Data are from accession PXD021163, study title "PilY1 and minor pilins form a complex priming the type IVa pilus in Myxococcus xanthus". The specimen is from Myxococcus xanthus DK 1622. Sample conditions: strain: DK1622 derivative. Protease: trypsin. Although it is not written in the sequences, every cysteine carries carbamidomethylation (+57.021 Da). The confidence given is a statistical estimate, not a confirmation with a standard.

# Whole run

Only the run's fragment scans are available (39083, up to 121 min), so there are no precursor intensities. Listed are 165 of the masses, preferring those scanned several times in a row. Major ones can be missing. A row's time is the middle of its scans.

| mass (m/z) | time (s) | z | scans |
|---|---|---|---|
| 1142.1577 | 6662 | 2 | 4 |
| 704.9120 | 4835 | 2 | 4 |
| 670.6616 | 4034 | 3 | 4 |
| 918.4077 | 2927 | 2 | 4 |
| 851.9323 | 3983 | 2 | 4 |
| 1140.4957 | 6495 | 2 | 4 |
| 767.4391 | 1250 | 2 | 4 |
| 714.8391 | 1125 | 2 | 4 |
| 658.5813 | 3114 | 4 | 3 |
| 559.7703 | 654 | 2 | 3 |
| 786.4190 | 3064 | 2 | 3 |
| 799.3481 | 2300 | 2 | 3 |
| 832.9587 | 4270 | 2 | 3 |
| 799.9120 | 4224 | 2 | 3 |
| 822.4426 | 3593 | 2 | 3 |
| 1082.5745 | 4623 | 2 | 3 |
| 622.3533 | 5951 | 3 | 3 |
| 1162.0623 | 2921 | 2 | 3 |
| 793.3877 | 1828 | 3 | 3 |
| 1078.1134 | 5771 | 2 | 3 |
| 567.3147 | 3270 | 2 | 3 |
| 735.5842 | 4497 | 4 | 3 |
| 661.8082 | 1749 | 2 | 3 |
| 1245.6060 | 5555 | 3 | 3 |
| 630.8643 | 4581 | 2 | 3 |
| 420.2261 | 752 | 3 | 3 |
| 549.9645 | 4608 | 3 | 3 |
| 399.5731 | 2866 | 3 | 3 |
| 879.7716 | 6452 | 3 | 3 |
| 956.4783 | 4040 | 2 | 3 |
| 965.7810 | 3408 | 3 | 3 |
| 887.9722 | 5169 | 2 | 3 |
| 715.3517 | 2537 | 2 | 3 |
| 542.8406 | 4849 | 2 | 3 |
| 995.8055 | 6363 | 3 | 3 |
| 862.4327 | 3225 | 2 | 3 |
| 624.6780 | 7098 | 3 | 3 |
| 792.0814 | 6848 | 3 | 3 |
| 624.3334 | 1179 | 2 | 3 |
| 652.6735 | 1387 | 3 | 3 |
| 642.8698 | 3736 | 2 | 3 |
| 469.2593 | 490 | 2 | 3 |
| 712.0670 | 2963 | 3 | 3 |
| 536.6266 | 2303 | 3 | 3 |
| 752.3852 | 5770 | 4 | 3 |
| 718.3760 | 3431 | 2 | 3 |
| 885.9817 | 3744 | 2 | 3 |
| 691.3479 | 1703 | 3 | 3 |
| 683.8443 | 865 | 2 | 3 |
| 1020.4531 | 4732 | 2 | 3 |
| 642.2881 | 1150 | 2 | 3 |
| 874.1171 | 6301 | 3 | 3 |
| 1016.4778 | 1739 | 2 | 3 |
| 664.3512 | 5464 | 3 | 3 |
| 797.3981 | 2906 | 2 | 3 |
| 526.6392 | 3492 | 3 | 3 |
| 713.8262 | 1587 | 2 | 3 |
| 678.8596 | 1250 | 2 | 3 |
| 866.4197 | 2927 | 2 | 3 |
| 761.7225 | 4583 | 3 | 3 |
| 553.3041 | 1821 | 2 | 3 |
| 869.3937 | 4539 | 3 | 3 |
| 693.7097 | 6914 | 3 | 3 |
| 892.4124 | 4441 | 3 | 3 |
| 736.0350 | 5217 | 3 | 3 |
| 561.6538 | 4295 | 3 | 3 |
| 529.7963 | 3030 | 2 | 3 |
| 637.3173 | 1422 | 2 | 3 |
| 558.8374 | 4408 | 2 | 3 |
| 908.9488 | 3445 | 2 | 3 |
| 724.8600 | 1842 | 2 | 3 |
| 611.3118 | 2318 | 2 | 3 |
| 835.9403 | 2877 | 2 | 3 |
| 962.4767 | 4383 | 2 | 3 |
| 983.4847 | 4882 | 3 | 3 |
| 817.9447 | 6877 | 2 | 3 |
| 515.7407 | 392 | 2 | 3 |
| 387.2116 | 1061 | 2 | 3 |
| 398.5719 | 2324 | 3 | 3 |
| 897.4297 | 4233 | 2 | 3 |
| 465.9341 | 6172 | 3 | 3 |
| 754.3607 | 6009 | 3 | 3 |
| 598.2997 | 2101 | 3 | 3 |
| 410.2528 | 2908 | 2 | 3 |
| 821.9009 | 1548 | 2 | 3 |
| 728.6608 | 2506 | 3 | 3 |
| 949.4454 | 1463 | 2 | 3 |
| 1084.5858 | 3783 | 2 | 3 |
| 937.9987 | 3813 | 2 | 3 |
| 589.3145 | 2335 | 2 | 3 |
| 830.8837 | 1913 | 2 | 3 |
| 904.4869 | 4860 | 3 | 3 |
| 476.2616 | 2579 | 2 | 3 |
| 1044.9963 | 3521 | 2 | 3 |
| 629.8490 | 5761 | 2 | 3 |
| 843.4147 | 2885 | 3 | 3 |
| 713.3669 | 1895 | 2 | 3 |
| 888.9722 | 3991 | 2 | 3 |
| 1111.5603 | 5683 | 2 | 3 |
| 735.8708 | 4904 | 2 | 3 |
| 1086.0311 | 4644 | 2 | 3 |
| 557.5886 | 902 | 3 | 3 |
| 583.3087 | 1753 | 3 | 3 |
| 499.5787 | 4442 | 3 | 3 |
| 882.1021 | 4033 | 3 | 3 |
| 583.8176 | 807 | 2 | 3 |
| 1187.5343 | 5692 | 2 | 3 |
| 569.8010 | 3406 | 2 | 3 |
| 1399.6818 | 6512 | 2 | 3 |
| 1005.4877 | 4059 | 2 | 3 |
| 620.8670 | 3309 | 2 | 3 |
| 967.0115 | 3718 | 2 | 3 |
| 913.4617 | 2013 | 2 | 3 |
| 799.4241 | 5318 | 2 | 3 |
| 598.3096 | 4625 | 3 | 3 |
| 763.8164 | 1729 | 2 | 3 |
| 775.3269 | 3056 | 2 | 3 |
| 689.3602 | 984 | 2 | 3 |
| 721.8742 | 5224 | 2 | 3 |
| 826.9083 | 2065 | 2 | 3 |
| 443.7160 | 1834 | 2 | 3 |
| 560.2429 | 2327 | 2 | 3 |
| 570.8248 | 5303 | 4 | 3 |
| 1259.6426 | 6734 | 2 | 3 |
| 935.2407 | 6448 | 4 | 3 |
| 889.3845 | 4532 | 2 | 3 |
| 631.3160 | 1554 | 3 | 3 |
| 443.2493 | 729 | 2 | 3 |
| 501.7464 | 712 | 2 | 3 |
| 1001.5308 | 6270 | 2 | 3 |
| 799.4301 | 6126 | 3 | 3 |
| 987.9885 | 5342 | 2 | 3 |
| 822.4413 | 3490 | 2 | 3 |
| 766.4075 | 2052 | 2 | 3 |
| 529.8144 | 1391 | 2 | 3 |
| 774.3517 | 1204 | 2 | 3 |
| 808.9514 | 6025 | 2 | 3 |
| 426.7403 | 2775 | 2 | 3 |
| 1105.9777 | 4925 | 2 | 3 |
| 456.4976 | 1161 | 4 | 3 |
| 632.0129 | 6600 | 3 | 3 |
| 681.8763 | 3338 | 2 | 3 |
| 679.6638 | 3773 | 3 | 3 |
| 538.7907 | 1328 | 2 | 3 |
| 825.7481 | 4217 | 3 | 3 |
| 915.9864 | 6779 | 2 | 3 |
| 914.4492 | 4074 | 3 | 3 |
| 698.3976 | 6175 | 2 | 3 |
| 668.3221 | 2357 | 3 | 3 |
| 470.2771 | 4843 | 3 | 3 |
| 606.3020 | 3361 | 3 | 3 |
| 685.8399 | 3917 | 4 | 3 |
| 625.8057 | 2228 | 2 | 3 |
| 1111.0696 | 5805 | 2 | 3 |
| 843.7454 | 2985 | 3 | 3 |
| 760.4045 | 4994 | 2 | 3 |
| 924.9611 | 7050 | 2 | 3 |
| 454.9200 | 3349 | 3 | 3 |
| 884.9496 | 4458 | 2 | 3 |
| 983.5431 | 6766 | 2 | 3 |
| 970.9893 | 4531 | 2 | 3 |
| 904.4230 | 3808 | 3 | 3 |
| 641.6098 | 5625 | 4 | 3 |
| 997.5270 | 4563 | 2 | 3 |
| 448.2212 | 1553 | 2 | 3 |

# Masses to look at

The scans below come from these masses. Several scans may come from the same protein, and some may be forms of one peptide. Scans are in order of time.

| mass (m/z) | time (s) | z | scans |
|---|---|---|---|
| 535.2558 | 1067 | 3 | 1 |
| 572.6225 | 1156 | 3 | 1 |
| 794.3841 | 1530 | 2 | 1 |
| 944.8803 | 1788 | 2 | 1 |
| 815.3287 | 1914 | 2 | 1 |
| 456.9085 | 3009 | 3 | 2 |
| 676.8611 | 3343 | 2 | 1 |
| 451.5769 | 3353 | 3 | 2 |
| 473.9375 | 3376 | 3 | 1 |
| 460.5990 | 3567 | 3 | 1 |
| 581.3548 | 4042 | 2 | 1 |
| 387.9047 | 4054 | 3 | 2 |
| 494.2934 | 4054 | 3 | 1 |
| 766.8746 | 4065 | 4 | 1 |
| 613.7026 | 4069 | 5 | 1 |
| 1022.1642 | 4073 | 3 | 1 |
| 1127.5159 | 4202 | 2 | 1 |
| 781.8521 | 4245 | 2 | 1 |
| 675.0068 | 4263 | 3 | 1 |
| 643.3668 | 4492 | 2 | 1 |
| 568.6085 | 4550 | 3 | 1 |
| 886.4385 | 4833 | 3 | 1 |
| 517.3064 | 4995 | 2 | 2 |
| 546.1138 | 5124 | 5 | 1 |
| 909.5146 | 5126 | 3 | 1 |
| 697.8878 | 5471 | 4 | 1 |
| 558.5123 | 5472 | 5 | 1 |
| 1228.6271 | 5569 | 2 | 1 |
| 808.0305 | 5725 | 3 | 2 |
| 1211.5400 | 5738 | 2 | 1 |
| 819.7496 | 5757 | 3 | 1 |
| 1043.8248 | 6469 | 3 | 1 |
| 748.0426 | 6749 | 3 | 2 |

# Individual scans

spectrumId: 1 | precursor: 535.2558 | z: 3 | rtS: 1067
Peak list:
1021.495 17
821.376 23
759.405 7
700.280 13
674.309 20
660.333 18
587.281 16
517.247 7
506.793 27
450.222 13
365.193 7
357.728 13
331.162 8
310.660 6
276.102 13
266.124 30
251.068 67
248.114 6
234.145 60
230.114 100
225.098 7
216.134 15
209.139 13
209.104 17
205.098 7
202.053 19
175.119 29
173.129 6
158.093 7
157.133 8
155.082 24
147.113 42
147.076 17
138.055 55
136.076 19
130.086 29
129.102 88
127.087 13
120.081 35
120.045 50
Labelled peaks:
120.081: Imm-F
129.102: y1-H2O
130.086: y1-NH3
147.113: y1
155.082: b2-CH4SO
216.134: y2-H2O
234.145: y2
266.124: internal-GAH
276.102: b3
331.162: y3-H2O
365.193: internal-GAHV
450.222: y4
587.281: y5
674.309: y6
821.376: y7
1021.495: y9
Peptide candidates:
1. AM[+15.9949]GAHVTVFSHTDSK	99%

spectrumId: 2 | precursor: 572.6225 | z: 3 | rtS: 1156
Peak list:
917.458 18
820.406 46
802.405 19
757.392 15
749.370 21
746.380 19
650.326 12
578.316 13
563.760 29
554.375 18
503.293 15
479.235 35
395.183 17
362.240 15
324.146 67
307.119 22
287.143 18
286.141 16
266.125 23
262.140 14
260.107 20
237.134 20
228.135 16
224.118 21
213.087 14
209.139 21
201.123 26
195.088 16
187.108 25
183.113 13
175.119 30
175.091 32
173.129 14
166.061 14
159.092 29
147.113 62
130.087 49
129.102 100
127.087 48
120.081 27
Labelled peaks:
120.081: Imm-F
129.102: y1-H2O
130.087: y1-NH3
147.113: y1
175.091: a2
260.107: b3
266.125: internal-GAH
362.240: y3
578.316: y5
749.370: b8-H2O
757.392: y14^2+
802.405: y7
Peptide candidates:
1. AMGAHVTVFSHTDSKK	90%

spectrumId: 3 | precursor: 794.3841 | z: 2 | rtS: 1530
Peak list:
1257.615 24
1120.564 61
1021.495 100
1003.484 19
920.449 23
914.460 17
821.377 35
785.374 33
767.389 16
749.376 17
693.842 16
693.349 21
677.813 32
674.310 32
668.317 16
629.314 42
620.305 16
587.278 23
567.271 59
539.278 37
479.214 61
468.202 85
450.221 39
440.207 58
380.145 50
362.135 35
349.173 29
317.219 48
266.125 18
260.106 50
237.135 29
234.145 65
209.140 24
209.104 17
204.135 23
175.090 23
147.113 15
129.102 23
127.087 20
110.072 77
Compared with scan 1, this peptide measures about 15.99 Da lighter. Recurring here: scan 1's y1, y2, y4, y5, y6, y7 and y9. Moved by the same mass: that scan's b3 to 260.106.
Labelled peaks:
110.072: Imm-H
129.102: y1-H2O
147.113: y1
175.090: a2
209.104: internal-AH
209.140: internal-HV-CO
234.145: y2
237.135: internal-HV
260.106: b3
266.125: internal-GAH
349.173: y3
440.207: a5
450.221: y4
468.202: b5
539.278: a6
567.271: b6
587.278: y5
620.305: b12^2+
629.314: y11^2+
668.317: b7
674.310: y6
677.813: b13^2+
693.349: y13^2+
749.376: b8-H2O
767.389: b8
785.374: parent-H2O^2+
821.377: y7
914.460: b9
920.449: y8
1003.484: y9-H2O
1021.495: y9
1120.564: y10
1257.615: y11
Peptide candidates:
1. AMGAHVTVFSHTDSK	99%

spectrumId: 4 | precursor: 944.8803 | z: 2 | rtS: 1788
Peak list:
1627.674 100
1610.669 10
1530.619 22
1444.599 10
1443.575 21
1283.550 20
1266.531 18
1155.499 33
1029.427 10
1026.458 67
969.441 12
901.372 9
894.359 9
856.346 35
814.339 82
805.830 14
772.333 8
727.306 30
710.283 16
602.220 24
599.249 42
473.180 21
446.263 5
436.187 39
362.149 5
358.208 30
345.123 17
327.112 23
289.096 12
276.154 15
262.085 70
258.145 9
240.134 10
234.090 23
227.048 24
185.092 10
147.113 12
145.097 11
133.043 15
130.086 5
Labelled peaks:
130.086: y1-NH3
133.043: Imm-C(cam)
147.113: y1
185.092: internal-PS
234.090: a2
258.145: y2-H2O
262.085: b2
276.154: y2
289.096: internal-CQ
327.112: internal-CPS-H2O
345.123: internal-CPS
436.187: y3
473.180: internal-PSCQ
599.249: y4
602.220: internal-PSCQE
710.283: y5-NH3
727.306: y5
805.830: y13-NH3^2+
814.339: y13^2+
856.346: y6
894.359: y14^2+
969.441: y7
1026.458: y8
1155.499: y9
1266.531: y10-NH3
1283.550: y10
1443.575: y11
1530.619: y12
1627.674: y13
Peptide candidates:
1. TCPSCQEGLEQYCEK	99%

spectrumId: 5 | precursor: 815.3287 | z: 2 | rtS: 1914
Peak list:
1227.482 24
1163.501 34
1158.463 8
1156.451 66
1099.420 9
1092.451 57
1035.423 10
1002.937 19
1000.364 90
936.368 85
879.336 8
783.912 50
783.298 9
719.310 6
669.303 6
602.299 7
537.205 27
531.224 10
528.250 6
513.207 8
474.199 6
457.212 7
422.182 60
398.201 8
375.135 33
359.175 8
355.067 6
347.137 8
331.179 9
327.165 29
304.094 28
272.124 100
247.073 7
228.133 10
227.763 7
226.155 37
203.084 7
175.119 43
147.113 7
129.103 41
Labelled peaks:
129.103: a2
175.119: y1
203.084: internal-MA
228.133: internal-AGV
247.073: internal-DM
272.124: b3
304.094: internal-GDM
359.175: internal-MAGV
375.135: internal-GDMA
422.182: y3
474.199: b5
513.207: b6-H2O
531.224: b6
537.205: y4
669.303: b8-H2O
719.310: y6-CH4SO
783.298: y6
879.336: y7-CH4SO
936.368: y8-CH4SO
1000.364: y8
1092.451: y10-CH4SO
1099.420: y9
1156.451: y10
1227.482: y11
Peptide candidates:
1. VGDMAGVGCM[+15.9949]VDSCR	99%

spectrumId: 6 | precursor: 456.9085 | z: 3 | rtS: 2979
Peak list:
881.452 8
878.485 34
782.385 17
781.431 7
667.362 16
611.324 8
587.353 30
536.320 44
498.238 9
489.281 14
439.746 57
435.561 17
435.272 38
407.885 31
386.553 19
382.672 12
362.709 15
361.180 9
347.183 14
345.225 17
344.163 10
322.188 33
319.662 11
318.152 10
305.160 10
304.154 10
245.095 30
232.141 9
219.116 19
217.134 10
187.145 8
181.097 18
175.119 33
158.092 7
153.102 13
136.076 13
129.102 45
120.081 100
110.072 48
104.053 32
Labelled peaks:
104.053: Imm-M
110.072: Imm-H
120.081: Imm-F
158.092: y1-NH3
175.119: y1
217.134: a2
232.141: y2
344.163: internal-PM[+15.9949]V
345.225: y3
362.709: y6^2+
407.885: y11^3+
439.746: y8^2+
489.281: y9^2+
498.238: internal-PM[+15.9949]VPG
587.353: y5
611.324: y11^2+
781.431: y7
878.485: y8
Peptide candidates:
1. FPM[+15.9949]VPGHEIIGR	99%
Looks chimeric with: M[+15.9949]PDKVDMTIFR (3+, m/z 456.89): b2 245.095, y2 322.188, y3 435.272, y4 536.320, y5 667.362, y6 782.385, y7 881.452

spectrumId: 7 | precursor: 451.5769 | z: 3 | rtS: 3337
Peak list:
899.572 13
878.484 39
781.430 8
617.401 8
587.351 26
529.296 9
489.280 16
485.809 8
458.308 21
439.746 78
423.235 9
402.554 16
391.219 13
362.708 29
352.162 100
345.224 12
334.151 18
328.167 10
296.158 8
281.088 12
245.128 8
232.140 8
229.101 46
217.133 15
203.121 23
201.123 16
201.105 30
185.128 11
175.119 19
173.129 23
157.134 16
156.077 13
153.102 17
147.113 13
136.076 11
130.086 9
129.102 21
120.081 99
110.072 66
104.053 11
Against scan 6, the neutral mass is about 15.99 Da lighter. Shared peaks include scan 6's y2, y3, y5, y6^2+, y7, y8, y8^2+ and y9^2+. Shifted by that mass, divided by the ion's charge: scan 6's y11^3+ to 402.554.
Labelled peaks:
104.053: Imm-M
110.072: Imm-H
120.081: Imm-F
175.119: y1
201.105: internal-PM-CO
217.133: a2
229.101: internal-PM
232.140: y2
245.128: b2
328.167: internal-PMV
345.224: y3
362.708: y6^2+
391.219: y7^2+
402.554: y11^3+
439.746: y8^2+
458.308: y4
489.280: y9^2+
587.351: y5
781.430: y7
878.484: y8
Peptide candidates:
1. FPMVPGHEIIGR	99%

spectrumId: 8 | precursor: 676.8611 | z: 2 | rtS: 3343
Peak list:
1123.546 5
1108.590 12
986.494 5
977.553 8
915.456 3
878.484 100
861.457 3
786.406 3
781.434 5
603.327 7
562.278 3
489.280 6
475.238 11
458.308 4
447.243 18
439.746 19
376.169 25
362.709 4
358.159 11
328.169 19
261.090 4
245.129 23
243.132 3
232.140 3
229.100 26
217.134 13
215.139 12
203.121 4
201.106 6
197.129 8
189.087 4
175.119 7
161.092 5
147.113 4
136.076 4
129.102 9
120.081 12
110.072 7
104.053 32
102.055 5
Same neutral mass as scan 7, in a different charge state and at about the same time. Recurring here: that scan's y1, y2, y4, y6^2+, y7, y8, y8^2+ and y9^2+.
Labelled peaks:
102.055: Imm-E
104.053: Imm-M
110.072: Imm-H
120.081: Imm-F
175.119: y1
197.129: internal-VP
201.106: internal-PM-CO
215.139: internal-EI-CO
217.134: a2
229.100: internal-PM
232.140: y2
243.132: internal-EI
245.129: b2
328.169: internal-PMV
358.159: b3-H2O
362.709: y6^2+
376.169: b3
439.746: y8^2+
447.243: a4
458.308: y4
475.238: b4
489.280: y9^2+
603.327: y11^2+
781.434: y7
861.457: y8-NH3
878.484: y8
977.553: y9
1108.590: y10
Peptide candidates:
1. FPMVPGHEIIGR	99%

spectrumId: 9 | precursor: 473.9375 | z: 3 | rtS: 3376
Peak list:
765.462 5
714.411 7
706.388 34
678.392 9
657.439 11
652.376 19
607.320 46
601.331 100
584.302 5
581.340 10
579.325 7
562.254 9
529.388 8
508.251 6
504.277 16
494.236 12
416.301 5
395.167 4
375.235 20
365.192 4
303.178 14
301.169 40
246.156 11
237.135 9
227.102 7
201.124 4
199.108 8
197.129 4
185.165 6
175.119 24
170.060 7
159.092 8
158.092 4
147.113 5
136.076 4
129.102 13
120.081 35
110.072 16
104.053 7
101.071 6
Labelled peaks:
110.072: Imm-H
158.092: y1-NH3
175.119: y1
199.108: internal-PE-CO
201.124: internal-SL
227.102: internal-PE
237.135: b2
301.169: y5^2+
365.192: b4
375.235: y3
395.167: internal-HGAE
494.236: b5
504.277: y4
579.325: a6
584.302: y5-NH3
601.331: y5
607.320: b6
678.392: a7
706.388: b7
714.411: y6
Peptide candidates:
1. VHGAELVIPESLR	99%

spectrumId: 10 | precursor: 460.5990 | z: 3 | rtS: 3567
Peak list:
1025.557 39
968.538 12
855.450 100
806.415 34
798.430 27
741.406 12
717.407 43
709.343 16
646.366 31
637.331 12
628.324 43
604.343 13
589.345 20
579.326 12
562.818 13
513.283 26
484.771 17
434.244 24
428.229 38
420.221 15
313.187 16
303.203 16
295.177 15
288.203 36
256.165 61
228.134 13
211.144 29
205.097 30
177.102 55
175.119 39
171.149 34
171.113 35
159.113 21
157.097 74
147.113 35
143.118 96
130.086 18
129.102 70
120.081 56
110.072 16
Labelled peaks:
110.072: Imm-H
129.102: a2
130.086: y1-NH3
143.118: internal-GL-CO
147.113: y1
157.097: b2
171.113: internal-GL
228.134: internal-GLG
256.165: b3
303.203: y3
313.187: internal-GVVG
428.229: y9^2+
434.244: y4
484.771: y10^2+
513.283: y11^2+
562.818: y12^2+
628.324: y6
741.406: y7
798.430: y8
855.450: y9
968.538: y10
1025.557: y11
Peptide candidates:
1. VGVVGLGGLGHMGVK	99%

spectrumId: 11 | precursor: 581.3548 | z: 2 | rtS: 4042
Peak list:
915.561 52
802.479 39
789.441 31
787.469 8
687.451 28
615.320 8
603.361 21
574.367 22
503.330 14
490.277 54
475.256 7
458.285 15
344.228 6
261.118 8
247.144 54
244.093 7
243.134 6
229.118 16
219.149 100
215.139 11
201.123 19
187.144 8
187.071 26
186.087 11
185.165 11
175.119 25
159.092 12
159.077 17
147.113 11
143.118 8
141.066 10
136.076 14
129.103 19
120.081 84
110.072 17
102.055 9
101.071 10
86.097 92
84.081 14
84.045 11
Labelled peaks:
84.081: Imm-K-NH3
86.097: Imm-L/I
120.081: Imm-F
129.103: y1-H2O
141.066: internal-AS-H2O
147.113: y1
159.077: internal-AS
201.123: internal-SL
219.149: a2
229.118: internal-ID
247.144: b2
344.228: y6^2+
458.285: y8^2+
475.256: b4
503.330: y4
574.367: y5
687.451: y6
802.479: y7
915.561: y8
Peptide candidates:
1. FVIDLASLRK	99%

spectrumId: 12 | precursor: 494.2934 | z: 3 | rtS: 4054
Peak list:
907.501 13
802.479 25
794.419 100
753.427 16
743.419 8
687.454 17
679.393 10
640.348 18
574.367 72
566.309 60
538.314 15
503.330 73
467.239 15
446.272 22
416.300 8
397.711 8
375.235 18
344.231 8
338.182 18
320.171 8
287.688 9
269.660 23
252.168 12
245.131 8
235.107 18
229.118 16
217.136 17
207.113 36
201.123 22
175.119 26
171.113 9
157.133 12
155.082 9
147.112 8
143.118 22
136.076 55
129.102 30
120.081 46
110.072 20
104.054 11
Compared with scan 11, the neutral mass is about 319.16 Da heavier. Recurring here: that scan's y1, y4, y5, y6, y6^2+ and y7. Shifted by that mass: that scan's b2 to 566.309 (b4 here), b4 to 794.419 (b6 here).
Labelled peaks:
120.081: Imm-F
129.102: y1-H2O
136.076: Imm-Y
147.112: y1
201.123: internal-SL
229.118: internal-ID
252.168: y4^2+
287.688: y5^2+
320.171: b2
344.231: y6^2+
397.711: b6^2+
416.300: y3
467.239: b3
503.330: y4
538.314: a4
566.309: b4
574.367: y5
679.393: b5
687.454: y6
794.419: b6
802.479: y7
907.501: b7
Peptide candidates:
1. YRFVIDLASLRK	99%

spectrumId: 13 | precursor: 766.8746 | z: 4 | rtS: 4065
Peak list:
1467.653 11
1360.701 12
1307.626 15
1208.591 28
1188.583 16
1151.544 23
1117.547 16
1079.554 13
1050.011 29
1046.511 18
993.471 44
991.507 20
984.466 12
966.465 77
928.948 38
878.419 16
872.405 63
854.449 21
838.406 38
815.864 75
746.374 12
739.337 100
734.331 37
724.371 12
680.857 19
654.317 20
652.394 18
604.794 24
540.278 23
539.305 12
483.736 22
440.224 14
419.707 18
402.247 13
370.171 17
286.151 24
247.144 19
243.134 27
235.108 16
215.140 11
Labelled peaks:
215.140: internal-IE-CO
243.134: internal-IE
286.151: b2
370.171: b7^2+
402.247: y3
419.707: b8^2+
440.224: b4
483.736: b9^2+
539.305: y4
540.278: b10^2+
604.794: b11^2+
652.394: y5
654.317: y11^2+
734.331: y12^2+
739.337: b7
815.864: y13^2+
838.406: b8
854.449: y7
872.405: y14^2+
928.948: y15^2+
966.465: b9
984.466: y16-H2O^2+
991.507: y8
993.471: y16^2+
1050.011: y17^2+
1079.554: b10
1151.544: y9
1208.591: b11
1307.626: y11
1467.653: y12
Peptide candidates:
1. REPGPSDVQIEILYCGVCHSDLHQVR	99%

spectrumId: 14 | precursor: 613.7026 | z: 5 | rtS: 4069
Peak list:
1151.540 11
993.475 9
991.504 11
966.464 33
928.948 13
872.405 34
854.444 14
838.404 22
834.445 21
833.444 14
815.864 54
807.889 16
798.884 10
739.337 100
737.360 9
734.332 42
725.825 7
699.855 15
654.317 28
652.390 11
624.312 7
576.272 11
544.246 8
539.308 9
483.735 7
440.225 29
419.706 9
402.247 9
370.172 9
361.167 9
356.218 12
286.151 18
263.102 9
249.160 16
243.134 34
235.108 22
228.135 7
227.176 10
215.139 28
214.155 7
Same neutral mass as scan 13, at another charge and at about the same time. Shared peaks include that scan's y8, y9, y11^2+, y12^2+, y13^2+, y14^2+, y15^2+ and y16^2+.
Labelled peaks:
215.139: internal-IE-CO
227.176: internal-IL
228.135: internal-VQ
243.134: internal-IE
286.151: b2
356.218: internal-IEI
361.167: b7-H2O^2+
370.172: b7^2+
402.247: y3
419.706: b8^2+
440.225: b4
483.735: b9^2+
539.308: y4
544.246: y13^3+
576.272: y9^2+
624.312: b6
652.390: y5
654.317: y11^2+
725.825: y12-NH3^2+
734.332: y12^2+
739.337: b7
815.864: y13^2+
838.404: b8
854.444: y7
872.405: y14^2+
928.948: y15^2+
966.464: b9
991.504: y8
993.475: y16^2+
1151.540: y9
Peptide candidates:
1. REPGPSDVQIEILYCGVCHSDLHQVR	99%

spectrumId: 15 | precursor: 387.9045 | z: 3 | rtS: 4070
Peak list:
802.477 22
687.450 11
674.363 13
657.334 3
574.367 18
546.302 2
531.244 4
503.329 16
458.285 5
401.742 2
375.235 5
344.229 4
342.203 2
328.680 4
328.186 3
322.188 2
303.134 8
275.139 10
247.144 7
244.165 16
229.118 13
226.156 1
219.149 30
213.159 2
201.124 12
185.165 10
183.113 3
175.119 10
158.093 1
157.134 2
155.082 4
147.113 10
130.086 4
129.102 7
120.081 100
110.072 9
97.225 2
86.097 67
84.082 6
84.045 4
The same neutral mass as scan 11, in a different charge state and at about the same time. The peaks in common include scan 11's b2, y1, y4, y5, y6, y6^2+, y7 and y8^2+.
Labelled peaks:
84.082: Imm-K-NH3
86.097: Imm-L/I
120.081: Imm-F
129.102: y1-H2O
130.086: y1-NH3
147.113: y1
183.113: internal-SL-H2O
185.165: internal-VI-CO
201.124: internal-SL
213.159: internal-VI
219.149: a2
229.118: internal-ID
247.144: b2
328.186: internal-VID
342.203: internal-IDL
344.229: y6^2+
401.742: y7^2+
458.285: y8^2+
503.329: y4
574.367: y5
687.450: y6
802.477: y7
Peptide candidates:
1. FVIDLASLRK	99%

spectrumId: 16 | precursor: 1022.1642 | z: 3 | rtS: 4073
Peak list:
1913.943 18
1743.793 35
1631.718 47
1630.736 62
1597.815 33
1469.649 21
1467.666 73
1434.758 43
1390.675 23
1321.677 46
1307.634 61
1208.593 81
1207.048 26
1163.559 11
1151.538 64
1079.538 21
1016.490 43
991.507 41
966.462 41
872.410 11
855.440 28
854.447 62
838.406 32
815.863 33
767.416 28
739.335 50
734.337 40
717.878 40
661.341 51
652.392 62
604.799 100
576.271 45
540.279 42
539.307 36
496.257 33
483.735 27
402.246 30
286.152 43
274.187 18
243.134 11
Same neutral mass as scan 13, in a different charge state and at about the same time. Recurring here: scan 13's y7, y8, y9, y11, y12, y12^2+, y13^2+ and y14^2+.
Labelled peaks:
243.134: internal-IE
274.187: y2
286.152: b2
402.246: y3
483.735: b9^2+
496.257: y8^2+
539.307: y4
540.279: b10^2+
576.271: y9^2+
604.799: b11^2+
652.392: y5
661.341: b12^2+
717.878: b13^2+
734.337: y12^2+
739.335: b7
767.416: y6
815.863: y13^2+
838.406: b8
854.447: y7
872.410: y14^2+
966.462: b9
991.507: y8
1016.490: parent-NH3^3+
1079.538: b10
1151.538: y9
1207.048: b21^2+
1208.593: b11
1307.634: y11
1321.677: b12
1434.758: b13
1467.666: y12
1597.815: b14
1630.736: y13
1743.793: y14
1913.943: b17
Peptide candidates:
1. REPGPSDVQIEILYCGVCHSDLHQVR	99%

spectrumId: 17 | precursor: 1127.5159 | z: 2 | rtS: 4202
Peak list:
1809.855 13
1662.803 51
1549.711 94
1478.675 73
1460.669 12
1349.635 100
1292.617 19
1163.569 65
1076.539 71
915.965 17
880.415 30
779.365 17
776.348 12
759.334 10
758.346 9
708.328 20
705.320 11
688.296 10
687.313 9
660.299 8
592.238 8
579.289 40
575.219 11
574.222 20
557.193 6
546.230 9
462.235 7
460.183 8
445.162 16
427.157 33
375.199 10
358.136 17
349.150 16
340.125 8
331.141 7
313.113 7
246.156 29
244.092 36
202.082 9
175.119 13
Labelled peaks:
175.119: y1
202.082: internal-NS
244.092: b2
246.156: y2
331.141: internal-NSF-H2O
340.125: b3-H2O
349.150: internal-NSF
358.136: b3
375.199: y3
427.157: b4-H2O
445.162: b4
462.235: internal-NSFL
574.222: b5-H2O
579.289: y5
592.238: b5
687.313: b6-H2O
688.296: b6-NH3
705.320: b6
708.328: y6
758.346: b7-H2O
759.334: b7-NH3
776.348: b7
779.365: y7
880.415: y8
1076.539: y10
1163.569: y11
1292.617: y12
1349.635: y13
1460.669: y14-H2O
1478.675: y14
1549.711: y15
1662.803: y16
1809.855: y17
Peptide candidates:
1. DQNSFLAEGESPVTAEGFEAR	99%

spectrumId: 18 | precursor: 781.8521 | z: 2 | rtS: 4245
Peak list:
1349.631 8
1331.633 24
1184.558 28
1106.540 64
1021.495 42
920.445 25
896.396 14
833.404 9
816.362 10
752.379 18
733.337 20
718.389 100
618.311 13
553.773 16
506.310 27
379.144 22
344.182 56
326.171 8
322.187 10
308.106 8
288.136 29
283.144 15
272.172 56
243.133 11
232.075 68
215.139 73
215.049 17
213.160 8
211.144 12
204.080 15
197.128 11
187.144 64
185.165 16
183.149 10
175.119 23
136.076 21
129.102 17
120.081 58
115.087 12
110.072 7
Labelled peaks:
120.081: Imm-F
136.076: Imm-Y
175.119: y1
204.080: a2
232.075: b2
308.106: internal-CF
322.187: y2
379.144: b3
506.310: y4
718.389: y6
920.445: y8
1021.495: y9
1184.558: y10
1331.633: y11
Peptide candidates:
1. ACFYTSDPDALFR	99%
Looks chimeric with: TLELPLYDGDVEAK (2+, m/z 781.90): b2 215.139, b3 344.182, y6 618.311, y7 733.337, y8 896.396, y10 1106.540

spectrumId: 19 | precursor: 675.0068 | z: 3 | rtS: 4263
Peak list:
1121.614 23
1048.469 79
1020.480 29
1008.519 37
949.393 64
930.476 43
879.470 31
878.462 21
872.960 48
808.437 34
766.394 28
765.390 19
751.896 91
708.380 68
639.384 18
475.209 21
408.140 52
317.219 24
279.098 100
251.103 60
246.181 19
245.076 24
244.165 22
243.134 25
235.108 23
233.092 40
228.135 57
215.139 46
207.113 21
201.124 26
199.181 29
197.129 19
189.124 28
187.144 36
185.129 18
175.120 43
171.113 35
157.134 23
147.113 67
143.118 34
Labelled peaks:
147.113: y1
246.181: y2
251.103: a2
279.098: b2
317.219: y3
408.140: b3
708.380: y12^2+
751.896: y13^2+
808.437: y14^2+
872.960: y15^2+
930.476: y16^2+
Peptide candidates:
1. YDELSPERVPDYLEAVK	99%

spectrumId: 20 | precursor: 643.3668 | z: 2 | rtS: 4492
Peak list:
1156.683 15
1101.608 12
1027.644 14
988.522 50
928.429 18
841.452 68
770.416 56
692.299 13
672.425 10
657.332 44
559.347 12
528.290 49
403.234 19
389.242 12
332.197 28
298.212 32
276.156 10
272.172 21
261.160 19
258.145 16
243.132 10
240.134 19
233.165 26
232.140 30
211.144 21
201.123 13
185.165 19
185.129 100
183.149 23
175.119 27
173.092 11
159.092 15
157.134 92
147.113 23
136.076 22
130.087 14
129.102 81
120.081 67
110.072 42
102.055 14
Labelled peaks:
102.055: Imm-E
120.081: Imm-F
157.134: a2
175.119: y1
185.129: b2
233.165: internal-LF-CO
243.132: internal-LE
261.160: internal-LF
272.172: y2
298.212: b3
332.197: internal-ALF
403.234: internal-ALFA
528.290: y5
657.332: y6
770.416: y7
841.452: y8
988.522: y9
1101.608: y10
Peptide candidates:
1. LALFALEGQAPR	99%

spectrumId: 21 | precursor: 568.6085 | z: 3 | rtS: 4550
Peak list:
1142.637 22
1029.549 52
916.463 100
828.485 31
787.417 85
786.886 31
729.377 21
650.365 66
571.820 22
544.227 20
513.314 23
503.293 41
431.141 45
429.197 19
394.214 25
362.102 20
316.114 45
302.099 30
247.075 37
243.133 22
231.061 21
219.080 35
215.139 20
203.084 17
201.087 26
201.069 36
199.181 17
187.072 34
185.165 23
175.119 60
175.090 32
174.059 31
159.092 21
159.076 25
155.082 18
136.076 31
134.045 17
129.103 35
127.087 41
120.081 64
Labelled peaks:
120.081: Imm-F
159.076: internal-DA-CO
175.119: y1
187.072: internal-DA
201.087: internal-AE
215.139: internal-EL-CO
219.080: a2
231.061: internal-DD
243.133: internal-EL
247.075: b2
302.099: internal-DDA
316.114: internal-DAE
362.102: b3
394.214: y6^2+
429.197: internal-DAEL
431.141: internal-DDAE
503.293: y4
571.820: y9^2+
650.365: y5
729.377: y12^2+
786.886: y13^2+
787.417: y6
916.463: y7
1029.549: y8
1142.637: y9
Peptide candidates:
1. MDDAELIEHFTQVR	99%

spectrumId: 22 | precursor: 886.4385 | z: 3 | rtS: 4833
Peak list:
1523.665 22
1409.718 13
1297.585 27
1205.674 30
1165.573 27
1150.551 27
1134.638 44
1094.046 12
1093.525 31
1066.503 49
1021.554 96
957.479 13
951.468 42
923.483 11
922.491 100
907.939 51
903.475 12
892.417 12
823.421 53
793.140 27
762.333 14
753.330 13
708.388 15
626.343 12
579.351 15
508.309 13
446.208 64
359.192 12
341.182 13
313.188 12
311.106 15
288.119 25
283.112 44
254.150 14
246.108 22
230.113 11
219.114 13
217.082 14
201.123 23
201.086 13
Labelled peaks:
201.086: internal-EA
217.082: internal-SE
219.114: internal-AF
230.113: internal-QT
288.119: internal-SEA
508.309: y4
579.351: y5
708.388: y6
753.330: b15-H2O^2+
762.333: b15^2+
823.421: y7
922.491: y8
1021.554: y9
1066.503: b21-H2O^2+
1134.638: y10
1205.674: y11
1523.665: b15
Peptide candidates:
1. EKDGQTATQGGYSEAIVVDEAFTLK	90%

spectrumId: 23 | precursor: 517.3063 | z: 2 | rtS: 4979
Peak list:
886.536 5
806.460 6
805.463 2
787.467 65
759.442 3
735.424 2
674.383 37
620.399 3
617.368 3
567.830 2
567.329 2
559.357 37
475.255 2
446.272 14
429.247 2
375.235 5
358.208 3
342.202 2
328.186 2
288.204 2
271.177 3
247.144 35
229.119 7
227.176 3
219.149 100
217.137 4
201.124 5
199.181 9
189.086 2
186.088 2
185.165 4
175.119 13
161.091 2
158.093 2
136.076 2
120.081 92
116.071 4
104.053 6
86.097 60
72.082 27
Relative to scan 15, this peptide measures about 128.09 Da lighter. Recurring here: scan 15's b2. Shifted by that mass: that scan's y4 to 375.235 (y3 here), y5 to 446.272 (y4 here), y6 to 559.357 (y5 here), y7 to 674.383 (y6 here).
Labelled peaks:
72.082: Imm-V
86.097: Imm-L/I
120.081: Imm-F
158.093: y1-NH3
175.119: y1
201.124: internal-SL
219.149: a2
229.119: internal-ID
247.144: b2
271.177: y2-NH3
288.204: y2
328.186: internal-VID
342.202: internal-IDL
358.208: y3-NH3
375.235: y3
429.247: y4-NH3
446.272: y4
475.255: b4
559.357: y5
674.383: y6
787.467: y7
886.536: y8
Peptide candidates:
1. FVIDLASLR	99%

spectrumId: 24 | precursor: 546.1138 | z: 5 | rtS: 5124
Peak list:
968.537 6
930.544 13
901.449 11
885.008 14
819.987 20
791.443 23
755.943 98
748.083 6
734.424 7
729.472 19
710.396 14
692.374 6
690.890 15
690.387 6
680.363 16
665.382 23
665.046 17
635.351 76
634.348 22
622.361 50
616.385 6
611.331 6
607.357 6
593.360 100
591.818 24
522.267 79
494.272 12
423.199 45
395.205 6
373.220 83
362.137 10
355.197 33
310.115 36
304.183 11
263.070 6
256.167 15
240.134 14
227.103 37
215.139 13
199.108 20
Labelled peaks:
199.108: internal-PT
227.103: internal-PE
310.115: b3
355.197: internal-PEK
373.220: y3
395.205: a4
423.199: b4
494.272: a5
522.267: b5
593.360: y10^2+
607.357: a6
622.361: y16^3+
635.351: b6
665.046: y18^3+
665.382: y18^3+ isotope
680.363: internal-PEKPLD
734.424: b7
755.943: y13^2+
791.443: b8
819.987: y14^2+
930.544: y8
Peptide candidates:
1. DGHLVLVGAPEKPLDVRPFSLIPTR	99%

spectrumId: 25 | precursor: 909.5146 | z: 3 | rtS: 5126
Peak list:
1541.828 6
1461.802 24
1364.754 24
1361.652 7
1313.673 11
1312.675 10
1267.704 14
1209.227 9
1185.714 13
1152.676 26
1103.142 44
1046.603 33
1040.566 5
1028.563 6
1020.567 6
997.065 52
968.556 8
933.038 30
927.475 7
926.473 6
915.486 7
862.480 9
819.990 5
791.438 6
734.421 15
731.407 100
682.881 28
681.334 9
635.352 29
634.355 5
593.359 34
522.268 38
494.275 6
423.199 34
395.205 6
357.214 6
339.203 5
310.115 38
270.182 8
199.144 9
Same neutral mass as scan 24, at another charge and at about the same time. The peaks in common include scan 24's b3, b4, b5, b6, b7, b8, y10^2+ and y14^2+.
Labelled peaks:
270.182: internal-LVG
310.115: b3
395.205: a4
423.199: b4
494.275: a5
522.268: b5
593.359: y10^2+
635.352: b6
734.421: b7
791.438: b8
819.990: y14^2+
862.480: b9
933.038: y16^2+
968.556: y17^2+
997.065: y18^2+
1046.603: y19^2+
1103.142: y20^2+
1152.676: y21^2+
1185.714: y10
1209.227: y22^2+
1267.704: b24-H2O^2+
1541.828: b15
Peptide candidates:
1. DGHLVLVGAPEKPLDVRPFSLIPTR	90%

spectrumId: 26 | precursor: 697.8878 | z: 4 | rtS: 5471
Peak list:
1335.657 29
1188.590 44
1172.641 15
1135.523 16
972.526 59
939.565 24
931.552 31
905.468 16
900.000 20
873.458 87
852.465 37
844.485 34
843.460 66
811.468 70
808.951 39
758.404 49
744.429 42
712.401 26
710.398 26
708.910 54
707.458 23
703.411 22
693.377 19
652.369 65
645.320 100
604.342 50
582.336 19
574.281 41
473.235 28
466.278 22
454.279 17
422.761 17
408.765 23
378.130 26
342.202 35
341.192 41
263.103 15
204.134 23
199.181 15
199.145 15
Labelled peaks:
204.134: y2
341.192: y3
422.761: b7^2+
454.279: y4
466.278: b8^2+
582.336: y5
652.369: b12^2+
707.458: b6
708.910: b13^2+
710.398: y6
744.429: b14^2+
808.951: b15^2+
843.460: b16-H2O^2+
852.465: b16^2+
873.458: y7
900.000: b17-H2O^2+
931.552: b8
972.526: y8
1172.641: y10
Peptide candidates:
1. LQVRPLHSPFGALAESIVYQQLHGK	99%
Looks chimeric with: KGLLDAGGVFDDFIATGGPDK (3+, m/z 698.35): y5 473.235, y6 574.281, y7 645.320, b8 712.401, y8 758.404, b9 811.468, y9 905.468, y11 1135.523, b12 1188.590, b13 1335.657

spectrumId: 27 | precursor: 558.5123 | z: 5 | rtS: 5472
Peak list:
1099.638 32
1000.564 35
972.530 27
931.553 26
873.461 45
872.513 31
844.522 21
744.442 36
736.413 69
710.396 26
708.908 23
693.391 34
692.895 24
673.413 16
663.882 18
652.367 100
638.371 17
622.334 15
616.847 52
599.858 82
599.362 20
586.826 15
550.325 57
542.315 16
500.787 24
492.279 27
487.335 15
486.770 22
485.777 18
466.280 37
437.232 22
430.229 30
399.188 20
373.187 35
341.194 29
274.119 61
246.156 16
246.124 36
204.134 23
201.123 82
Same neutral mass as scan 26, at another charge and at about the same time. Recurring here: scan 26's b12^2+, b13^2+, b14^2+, y2, y3, y6, y7 and y8.
Labelled peaks:
201.123: internal-SI
204.134: y2
341.194: y3
373.187: internal-PFGA
437.232: y7^2+
466.280: b8^2+
486.770: y8^2+
586.826: y10^2+
616.847: b11^2+
652.367: b12^2+
708.908: b13^2+
710.396: y6
736.413: b20^3+
744.442: b14^2+
844.522: b7
873.461: y7
931.553: b8
972.530: y8
Peptide candidates:
1. LQVRPLHSPFGALAESIVYQQLHGK	99%

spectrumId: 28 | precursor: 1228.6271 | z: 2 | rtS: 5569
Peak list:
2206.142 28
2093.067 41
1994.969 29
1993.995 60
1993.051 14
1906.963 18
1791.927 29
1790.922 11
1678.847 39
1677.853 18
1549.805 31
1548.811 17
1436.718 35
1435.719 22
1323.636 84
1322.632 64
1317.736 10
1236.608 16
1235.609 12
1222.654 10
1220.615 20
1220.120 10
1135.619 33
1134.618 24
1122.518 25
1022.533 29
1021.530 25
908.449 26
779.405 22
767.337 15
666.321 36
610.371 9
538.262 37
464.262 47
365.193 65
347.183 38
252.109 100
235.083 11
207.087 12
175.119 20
Labelled peaks:
175.119: y1
235.083: b2-NH3
252.109: b2
347.183: b3-H2O
365.193: b3
464.262: b4
538.262: y4
666.321: b6
767.337: y6
779.405: b7
908.449: b8
1021.530: b9
1022.533: b9 isotope
1122.518: y9
1134.618: b10
1135.619: b10 isotope
1220.120: parent-NH3^2+
1220.615: parent-NH3^2+ isotope
1235.609: y10
1236.608: y10 isotope
1322.632: y11
1323.636: y11 isotope
1435.719: y12
1436.718: y12 isotope
1548.811: y13
1549.805: y13 isotope
1677.853: y14
1790.922: y15
Peptide candidates:
1. HNIVSDIELISIQQVNDAYER	99%

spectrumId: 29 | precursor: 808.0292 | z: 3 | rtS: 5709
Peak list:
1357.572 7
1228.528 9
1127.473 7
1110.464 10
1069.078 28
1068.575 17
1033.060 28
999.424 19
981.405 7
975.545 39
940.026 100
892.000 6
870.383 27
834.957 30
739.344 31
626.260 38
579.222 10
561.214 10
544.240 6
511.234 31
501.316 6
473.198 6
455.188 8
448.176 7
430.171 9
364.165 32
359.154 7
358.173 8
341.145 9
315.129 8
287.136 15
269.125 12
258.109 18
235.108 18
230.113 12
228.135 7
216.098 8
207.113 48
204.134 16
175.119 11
Labelled peaks:
204.134: y2
207.113: a2
228.135: internal-IGG
230.113: internal-TQ
235.108: b2
258.109: internal-QE
341.145: internal-QET-H2O
359.154: internal-QET
364.165: y3
511.234: y4
579.222: b6-H2O
626.260: y5
739.344: y6
870.383: y7
999.424: y8
1110.464: y9-NH3
1228.528: y10
1357.572: y11
Peptide candidates:
1. SFSGSMIGGIQETQEMLDFCGK	50%
2. SFSGSMIGGIQETQEMIDFCGK	50%
Leucine and isoleucine cannot be told apart here.
Looks chimeric with: ASQADAPLPEVAEFLRPEGGLVR (3+, m/z 808.10): y1 175.119, b3 287.136, b4 358.173, b5 473.198, y5 501.316, b6 544.240

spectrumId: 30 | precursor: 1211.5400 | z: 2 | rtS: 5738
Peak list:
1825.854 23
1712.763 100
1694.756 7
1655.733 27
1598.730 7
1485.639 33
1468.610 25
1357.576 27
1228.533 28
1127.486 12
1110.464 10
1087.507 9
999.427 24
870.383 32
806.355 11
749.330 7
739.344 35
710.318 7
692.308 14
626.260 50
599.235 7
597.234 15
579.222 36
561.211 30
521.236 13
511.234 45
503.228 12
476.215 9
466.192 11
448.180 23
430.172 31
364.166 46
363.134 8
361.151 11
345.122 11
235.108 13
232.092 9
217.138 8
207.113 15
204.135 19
Labelled peaks:
204.135: y2
207.113: a2
232.092: internal-SGS
235.108: b2
361.151: b4-H2O
363.134: internal-SGSM
364.166: y3
448.180: b5-H2O
466.192: b5
511.234: y4
579.222: b6-H2O
597.234: b6
626.260: y5
692.308: b7-H2O
710.318: b7
739.344: y6
749.330: b8-H2O
806.355: b9-H2O
870.383: y7
999.427: y8
1110.464: y9-NH3
1127.486: y9
1228.533: y10
1357.576: y11
1468.610: y12-NH3
1485.639: y12
1598.730: y13
1655.733: y14
1694.756: y15-H2O
1712.763: y15
1825.854: y16
Peptide candidates:
1. SFSGSMIGGIQETQEMLDFCGK	50%
2. SFSGSMIGGIQETQEMIDFCGK	50%
Leucine and isoleucine cannot be told apart here.

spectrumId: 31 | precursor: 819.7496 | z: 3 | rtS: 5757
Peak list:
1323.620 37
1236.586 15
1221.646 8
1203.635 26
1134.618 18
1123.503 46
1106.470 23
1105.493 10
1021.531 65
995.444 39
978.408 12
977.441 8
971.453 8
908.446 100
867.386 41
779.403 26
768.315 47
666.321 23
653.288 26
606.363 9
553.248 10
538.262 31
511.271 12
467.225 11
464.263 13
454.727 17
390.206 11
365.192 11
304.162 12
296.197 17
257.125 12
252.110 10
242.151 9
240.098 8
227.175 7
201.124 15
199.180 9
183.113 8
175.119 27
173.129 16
Relative to scan 28, the neutral mass is about 0.99 Da heavier. Recurring here: scan 28's b4, b6, b7, b8, b9, b10, y1 and y4. Shifted by that mass: scan 28's y6 to 768.315, y9 to 1123.503, y10 to 1236.586, y11 to 1323.620.
Labelled peaks:
173.129: internal-IS-CO
175.119: y1
183.113: internal-IS-H2O
199.180: internal-LI-CO
201.124: internal-IS
227.175: internal-LI
242.151: internal-IQ
252.110: b2
257.125: internal-QQ
304.162: y2
365.192: b3
390.206: b7^2+
454.727: b8^2+
464.263: b4
467.225: y3
511.271: b9^2+
538.262: y4
553.248: y9-H2O^2+
653.288: y5
666.321: b6
768.315: y6
779.403: b7
867.386: y7
908.446: b8
977.441: y8-H2O
978.408: y8-NH3
995.444: y8
1021.531: b9
1105.493: y9-H2O
1106.470: y9-NH3
1123.503: y9
1134.618: b10
1203.635: b11-H2O
1221.646: b11
1236.586: y10
1323.620: y11
Peptide candidates:
1. HNIVSDIELISIQQVN[+0.9840]DAYER	99%

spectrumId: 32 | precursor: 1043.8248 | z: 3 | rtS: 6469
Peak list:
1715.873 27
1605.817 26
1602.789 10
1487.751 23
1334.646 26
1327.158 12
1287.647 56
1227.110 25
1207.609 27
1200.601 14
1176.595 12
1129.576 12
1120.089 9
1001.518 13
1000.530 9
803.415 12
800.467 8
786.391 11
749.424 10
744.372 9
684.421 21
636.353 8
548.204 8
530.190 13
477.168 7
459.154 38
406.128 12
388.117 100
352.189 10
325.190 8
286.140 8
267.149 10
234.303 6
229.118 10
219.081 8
Labelled peaks:
219.081: internal-M[+15.9949]A
229.118: internal-LD
388.117: b3-H2O
406.128: b3
459.154: b4-H2O
477.168: b4
530.190: b5-H2O
548.204: b5
636.353: y5
749.424: y6
1001.518: y8
1129.576: y9
1176.595: y21^2+
1200.601: y10
1227.110: y22^2+
1287.647: y11
1487.751: y13
1602.789: y14
1715.873: y15
Peptide candidates:
1. EEM[+15.9949]AAQTGGFDFILDTVSAQHDINAYLR selected as M+1	85%
2. EEM[+15.9949]AAQ[+0.9840]TGGFDFILDTVSAQHDINAYLR	10%
The 1 Da shift has two readings: isotope or deamidation.

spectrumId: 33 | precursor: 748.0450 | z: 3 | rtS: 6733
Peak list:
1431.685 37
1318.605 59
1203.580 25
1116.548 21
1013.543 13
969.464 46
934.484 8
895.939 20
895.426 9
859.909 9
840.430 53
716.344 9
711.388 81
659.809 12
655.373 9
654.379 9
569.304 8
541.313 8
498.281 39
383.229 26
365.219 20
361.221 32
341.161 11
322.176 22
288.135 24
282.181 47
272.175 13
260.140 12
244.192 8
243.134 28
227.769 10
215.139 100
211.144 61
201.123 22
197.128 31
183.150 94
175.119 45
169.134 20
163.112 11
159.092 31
Labelled peaks:
159.092: Imm-W
175.119: y1
183.150: internal-LP-CO
211.144: internal-LP
215.139: a2
243.134: b2
260.140: internal-TW-CO
282.181: internal-PLA
288.135: internal-TW
322.176: b3-H2O
361.221: y3
383.229: internal-PLAT
498.281: y4
569.304: internal-PLATW
654.379: y6
659.809: y12^2+
711.388: y7
716.344: y13^2+
840.430: y8
859.909: y15^2+
895.426: y16^2+
969.464: y9
1116.548: y10
1203.580: y11
1318.605: y12
1431.685: y13
Peptide candidates:
1. ELPLATWLDSFEEGGVHSVR	99%

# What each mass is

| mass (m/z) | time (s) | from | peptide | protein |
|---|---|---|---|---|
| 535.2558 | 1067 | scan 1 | AM[+15.9949]GAHVTVFSHTDSK | Oxidoreductase, zinc-binding dehydrogenase family (Q1CVY7) |
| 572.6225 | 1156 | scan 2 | AMGAHVTVFSHTDSKK | Oxidoreductase, zinc-binding dehydrogenase family (Q1CVY7) |
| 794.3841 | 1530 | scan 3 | AMGAHVTVFSHTDSK | Oxidoreductase, zinc-binding dehydrogenase family (Q1CVY7) |
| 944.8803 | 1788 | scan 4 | TCPSCQEGLEQYCEK | Oxidoreductase, zinc-binding dehydrogenase family (Q1CVY7) |
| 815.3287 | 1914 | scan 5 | VGDMAGVGCM[+15.9949]VDSCR | Oxidoreductase, zinc-binding dehydrogenase family (Q1CVY7) |
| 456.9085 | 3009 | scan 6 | FPM[+15.9949]VPGHEIIGR | Oxidoreductase, zinc-binding dehydrogenase family (Q1CVY7) |
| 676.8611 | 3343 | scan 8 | FPMVPGHEIIGR | Oxidoreductase, zinc-binding dehydrogenase family (Q1CVY7) |
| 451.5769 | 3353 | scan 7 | FPMVPGHEIIGR | Oxidoreductase, zinc-binding dehydrogenase family (Q1CVY7) |
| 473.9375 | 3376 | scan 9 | VHGAELVIPESLR | Uncharacterized protein (Q1CYR5) |
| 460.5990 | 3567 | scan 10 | VGVVGLGGLGHMGVK | Oxidoreductase, zinc-binding dehydrogenase family (Q1CVY7) |
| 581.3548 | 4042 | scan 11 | FVIDLASLRK | Oxidoreductase, zinc-binding dehydrogenase family (Q1CVY7) |
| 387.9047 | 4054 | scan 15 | FVIDLASLRK | Oxidoreductase, zinc-binding dehydrogenase family (Q1CVY7) |
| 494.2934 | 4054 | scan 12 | YRFVIDLASLRK | Oxidoreductase, zinc-binding dehydrogenase family (Q1CVY7) |
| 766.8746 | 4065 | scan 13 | REPGPSDVQIEILYCGVCHSDLHQVR | Oxidoreductase, zinc-binding dehydrogenase family (Q1CVY7) |
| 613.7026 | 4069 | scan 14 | REPGPSDVQIEILYCGVCHSDLHQVR | Oxidoreductase, zinc-binding dehydrogenase family (Q1CVY7) |
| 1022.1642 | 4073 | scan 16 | REPGPSDVQIEILYCGVCHSDLHQVR | Oxidoreductase, zinc-binding dehydrogenase family (Q1CVY7) |
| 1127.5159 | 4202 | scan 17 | DQNSFLAEGESPVTAEGFEAR | Uncharacterized protein (Q1CYR5) |
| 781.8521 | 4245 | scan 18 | ACFYTSDPDALFR | Uncharacterized protein (Q1CYR5) |
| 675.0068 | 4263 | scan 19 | YDELSPERVPDYLEAVK | Uncharacterized protein (Q1CYR5) |
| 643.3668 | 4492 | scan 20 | LALFALEGQAPR | Uncharacterized protein (Q1CYR5) |
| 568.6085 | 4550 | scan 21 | MDDAELIEHFTQVR | DNA-3-methyladenine glycosylase II (Q1DC15) |
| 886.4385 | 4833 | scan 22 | EKDGQTATQGGYSEAIVVDEAFTLK | Oxidoreductase, zinc-binding dehydrogenase family (Q1CVY7) |
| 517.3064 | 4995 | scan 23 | FVIDLASLR | Oxidoreductase, zinc-binding dehydrogenase family (Q1CVY7) |
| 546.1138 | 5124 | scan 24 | DGHLVLVGAPEKPLDVRPFSLIPTR | Oxidoreductase, zinc-binding dehydrogenase family (Q1CVY7) |
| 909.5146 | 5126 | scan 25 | DGHLVLVGAPEKPLDVRPFSLIPTR | Oxidoreductase, zinc-binding dehydrogenase family (Q1CVY7) |
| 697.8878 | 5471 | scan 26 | LQVRPLHSPFGALAESIVYQQLHGK | DNA-3-methyladenine glycosylase II (Q1DC15) |
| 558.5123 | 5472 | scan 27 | LQVRPLHSPFGALAESIVYQQLHGK | DNA-3-methyladenine glycosylase II (Q1DC15) |
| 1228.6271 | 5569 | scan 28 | HNIVSDIELISIQQVNDAYER | Oxidoreductase, zinc-binding dehydrogenase family (Q1CVY7) |
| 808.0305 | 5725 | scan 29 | SFSGSMIGGIQETQEMLDFCGK (I or L uncertain) | Oxidoreductase, zinc-binding dehydrogenase family (Q1CVY7) |
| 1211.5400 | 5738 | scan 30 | SFSGSMIGGIQETQEMLDFCGK (I or L uncertain) | Oxidoreductase, zinc-binding dehydrogenase family (Q1CVY7) |
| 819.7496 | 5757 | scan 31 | HNIVSDIELISIQQVN[+0.9840]DAYER | Oxidoreductase, zinc-binding dehydrogenase family (Q1CVY7) |
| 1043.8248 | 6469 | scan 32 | EEM[+15.9949]AAQTGGFDFILDTVSAQHDINAYLR selected as M+1 | Oxidoreductase, zinc-binding dehydrogenase family (Q1CVY7) |
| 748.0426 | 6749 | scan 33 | ELPLATWLDSFEEGGVHSVR | Uncharacterized protein (Q1CYR5) |

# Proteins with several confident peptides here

- Scans 1, 2, 3, 4, 5, 6, 7, 8, 10, 11, 12, 13, 14, 15, 16, 22, 23, 24, 25, 28, 29, 30, 31 and 32: 15 peptides of Oxidoreductase, zinc-binding dehydrogenase family (MXAN_7323, Q1CVY7). These scans cover residues 24-49, 57-68, 81-110, 120-144, 179-193, 197-212, 230-257, 262-286, 288-330 and 338-349 of its 349 residues.
- Scans 9, 17, 18, 19, 20 and 33: 6 peptides of Uncharacterized protein (MXAN_6333, Q1CYR5). These scans cover residues 96-115, 252-264, 313-333, 360-372 and 455-483 of its 569 residues.
- Scans 21, 26 and 27: 2 peptides of DNA-3-methyladenine glycosylase II (MXAN_1556, Q1DC15). These scans cover residues 42-66 and 132-145 of its 224 residues.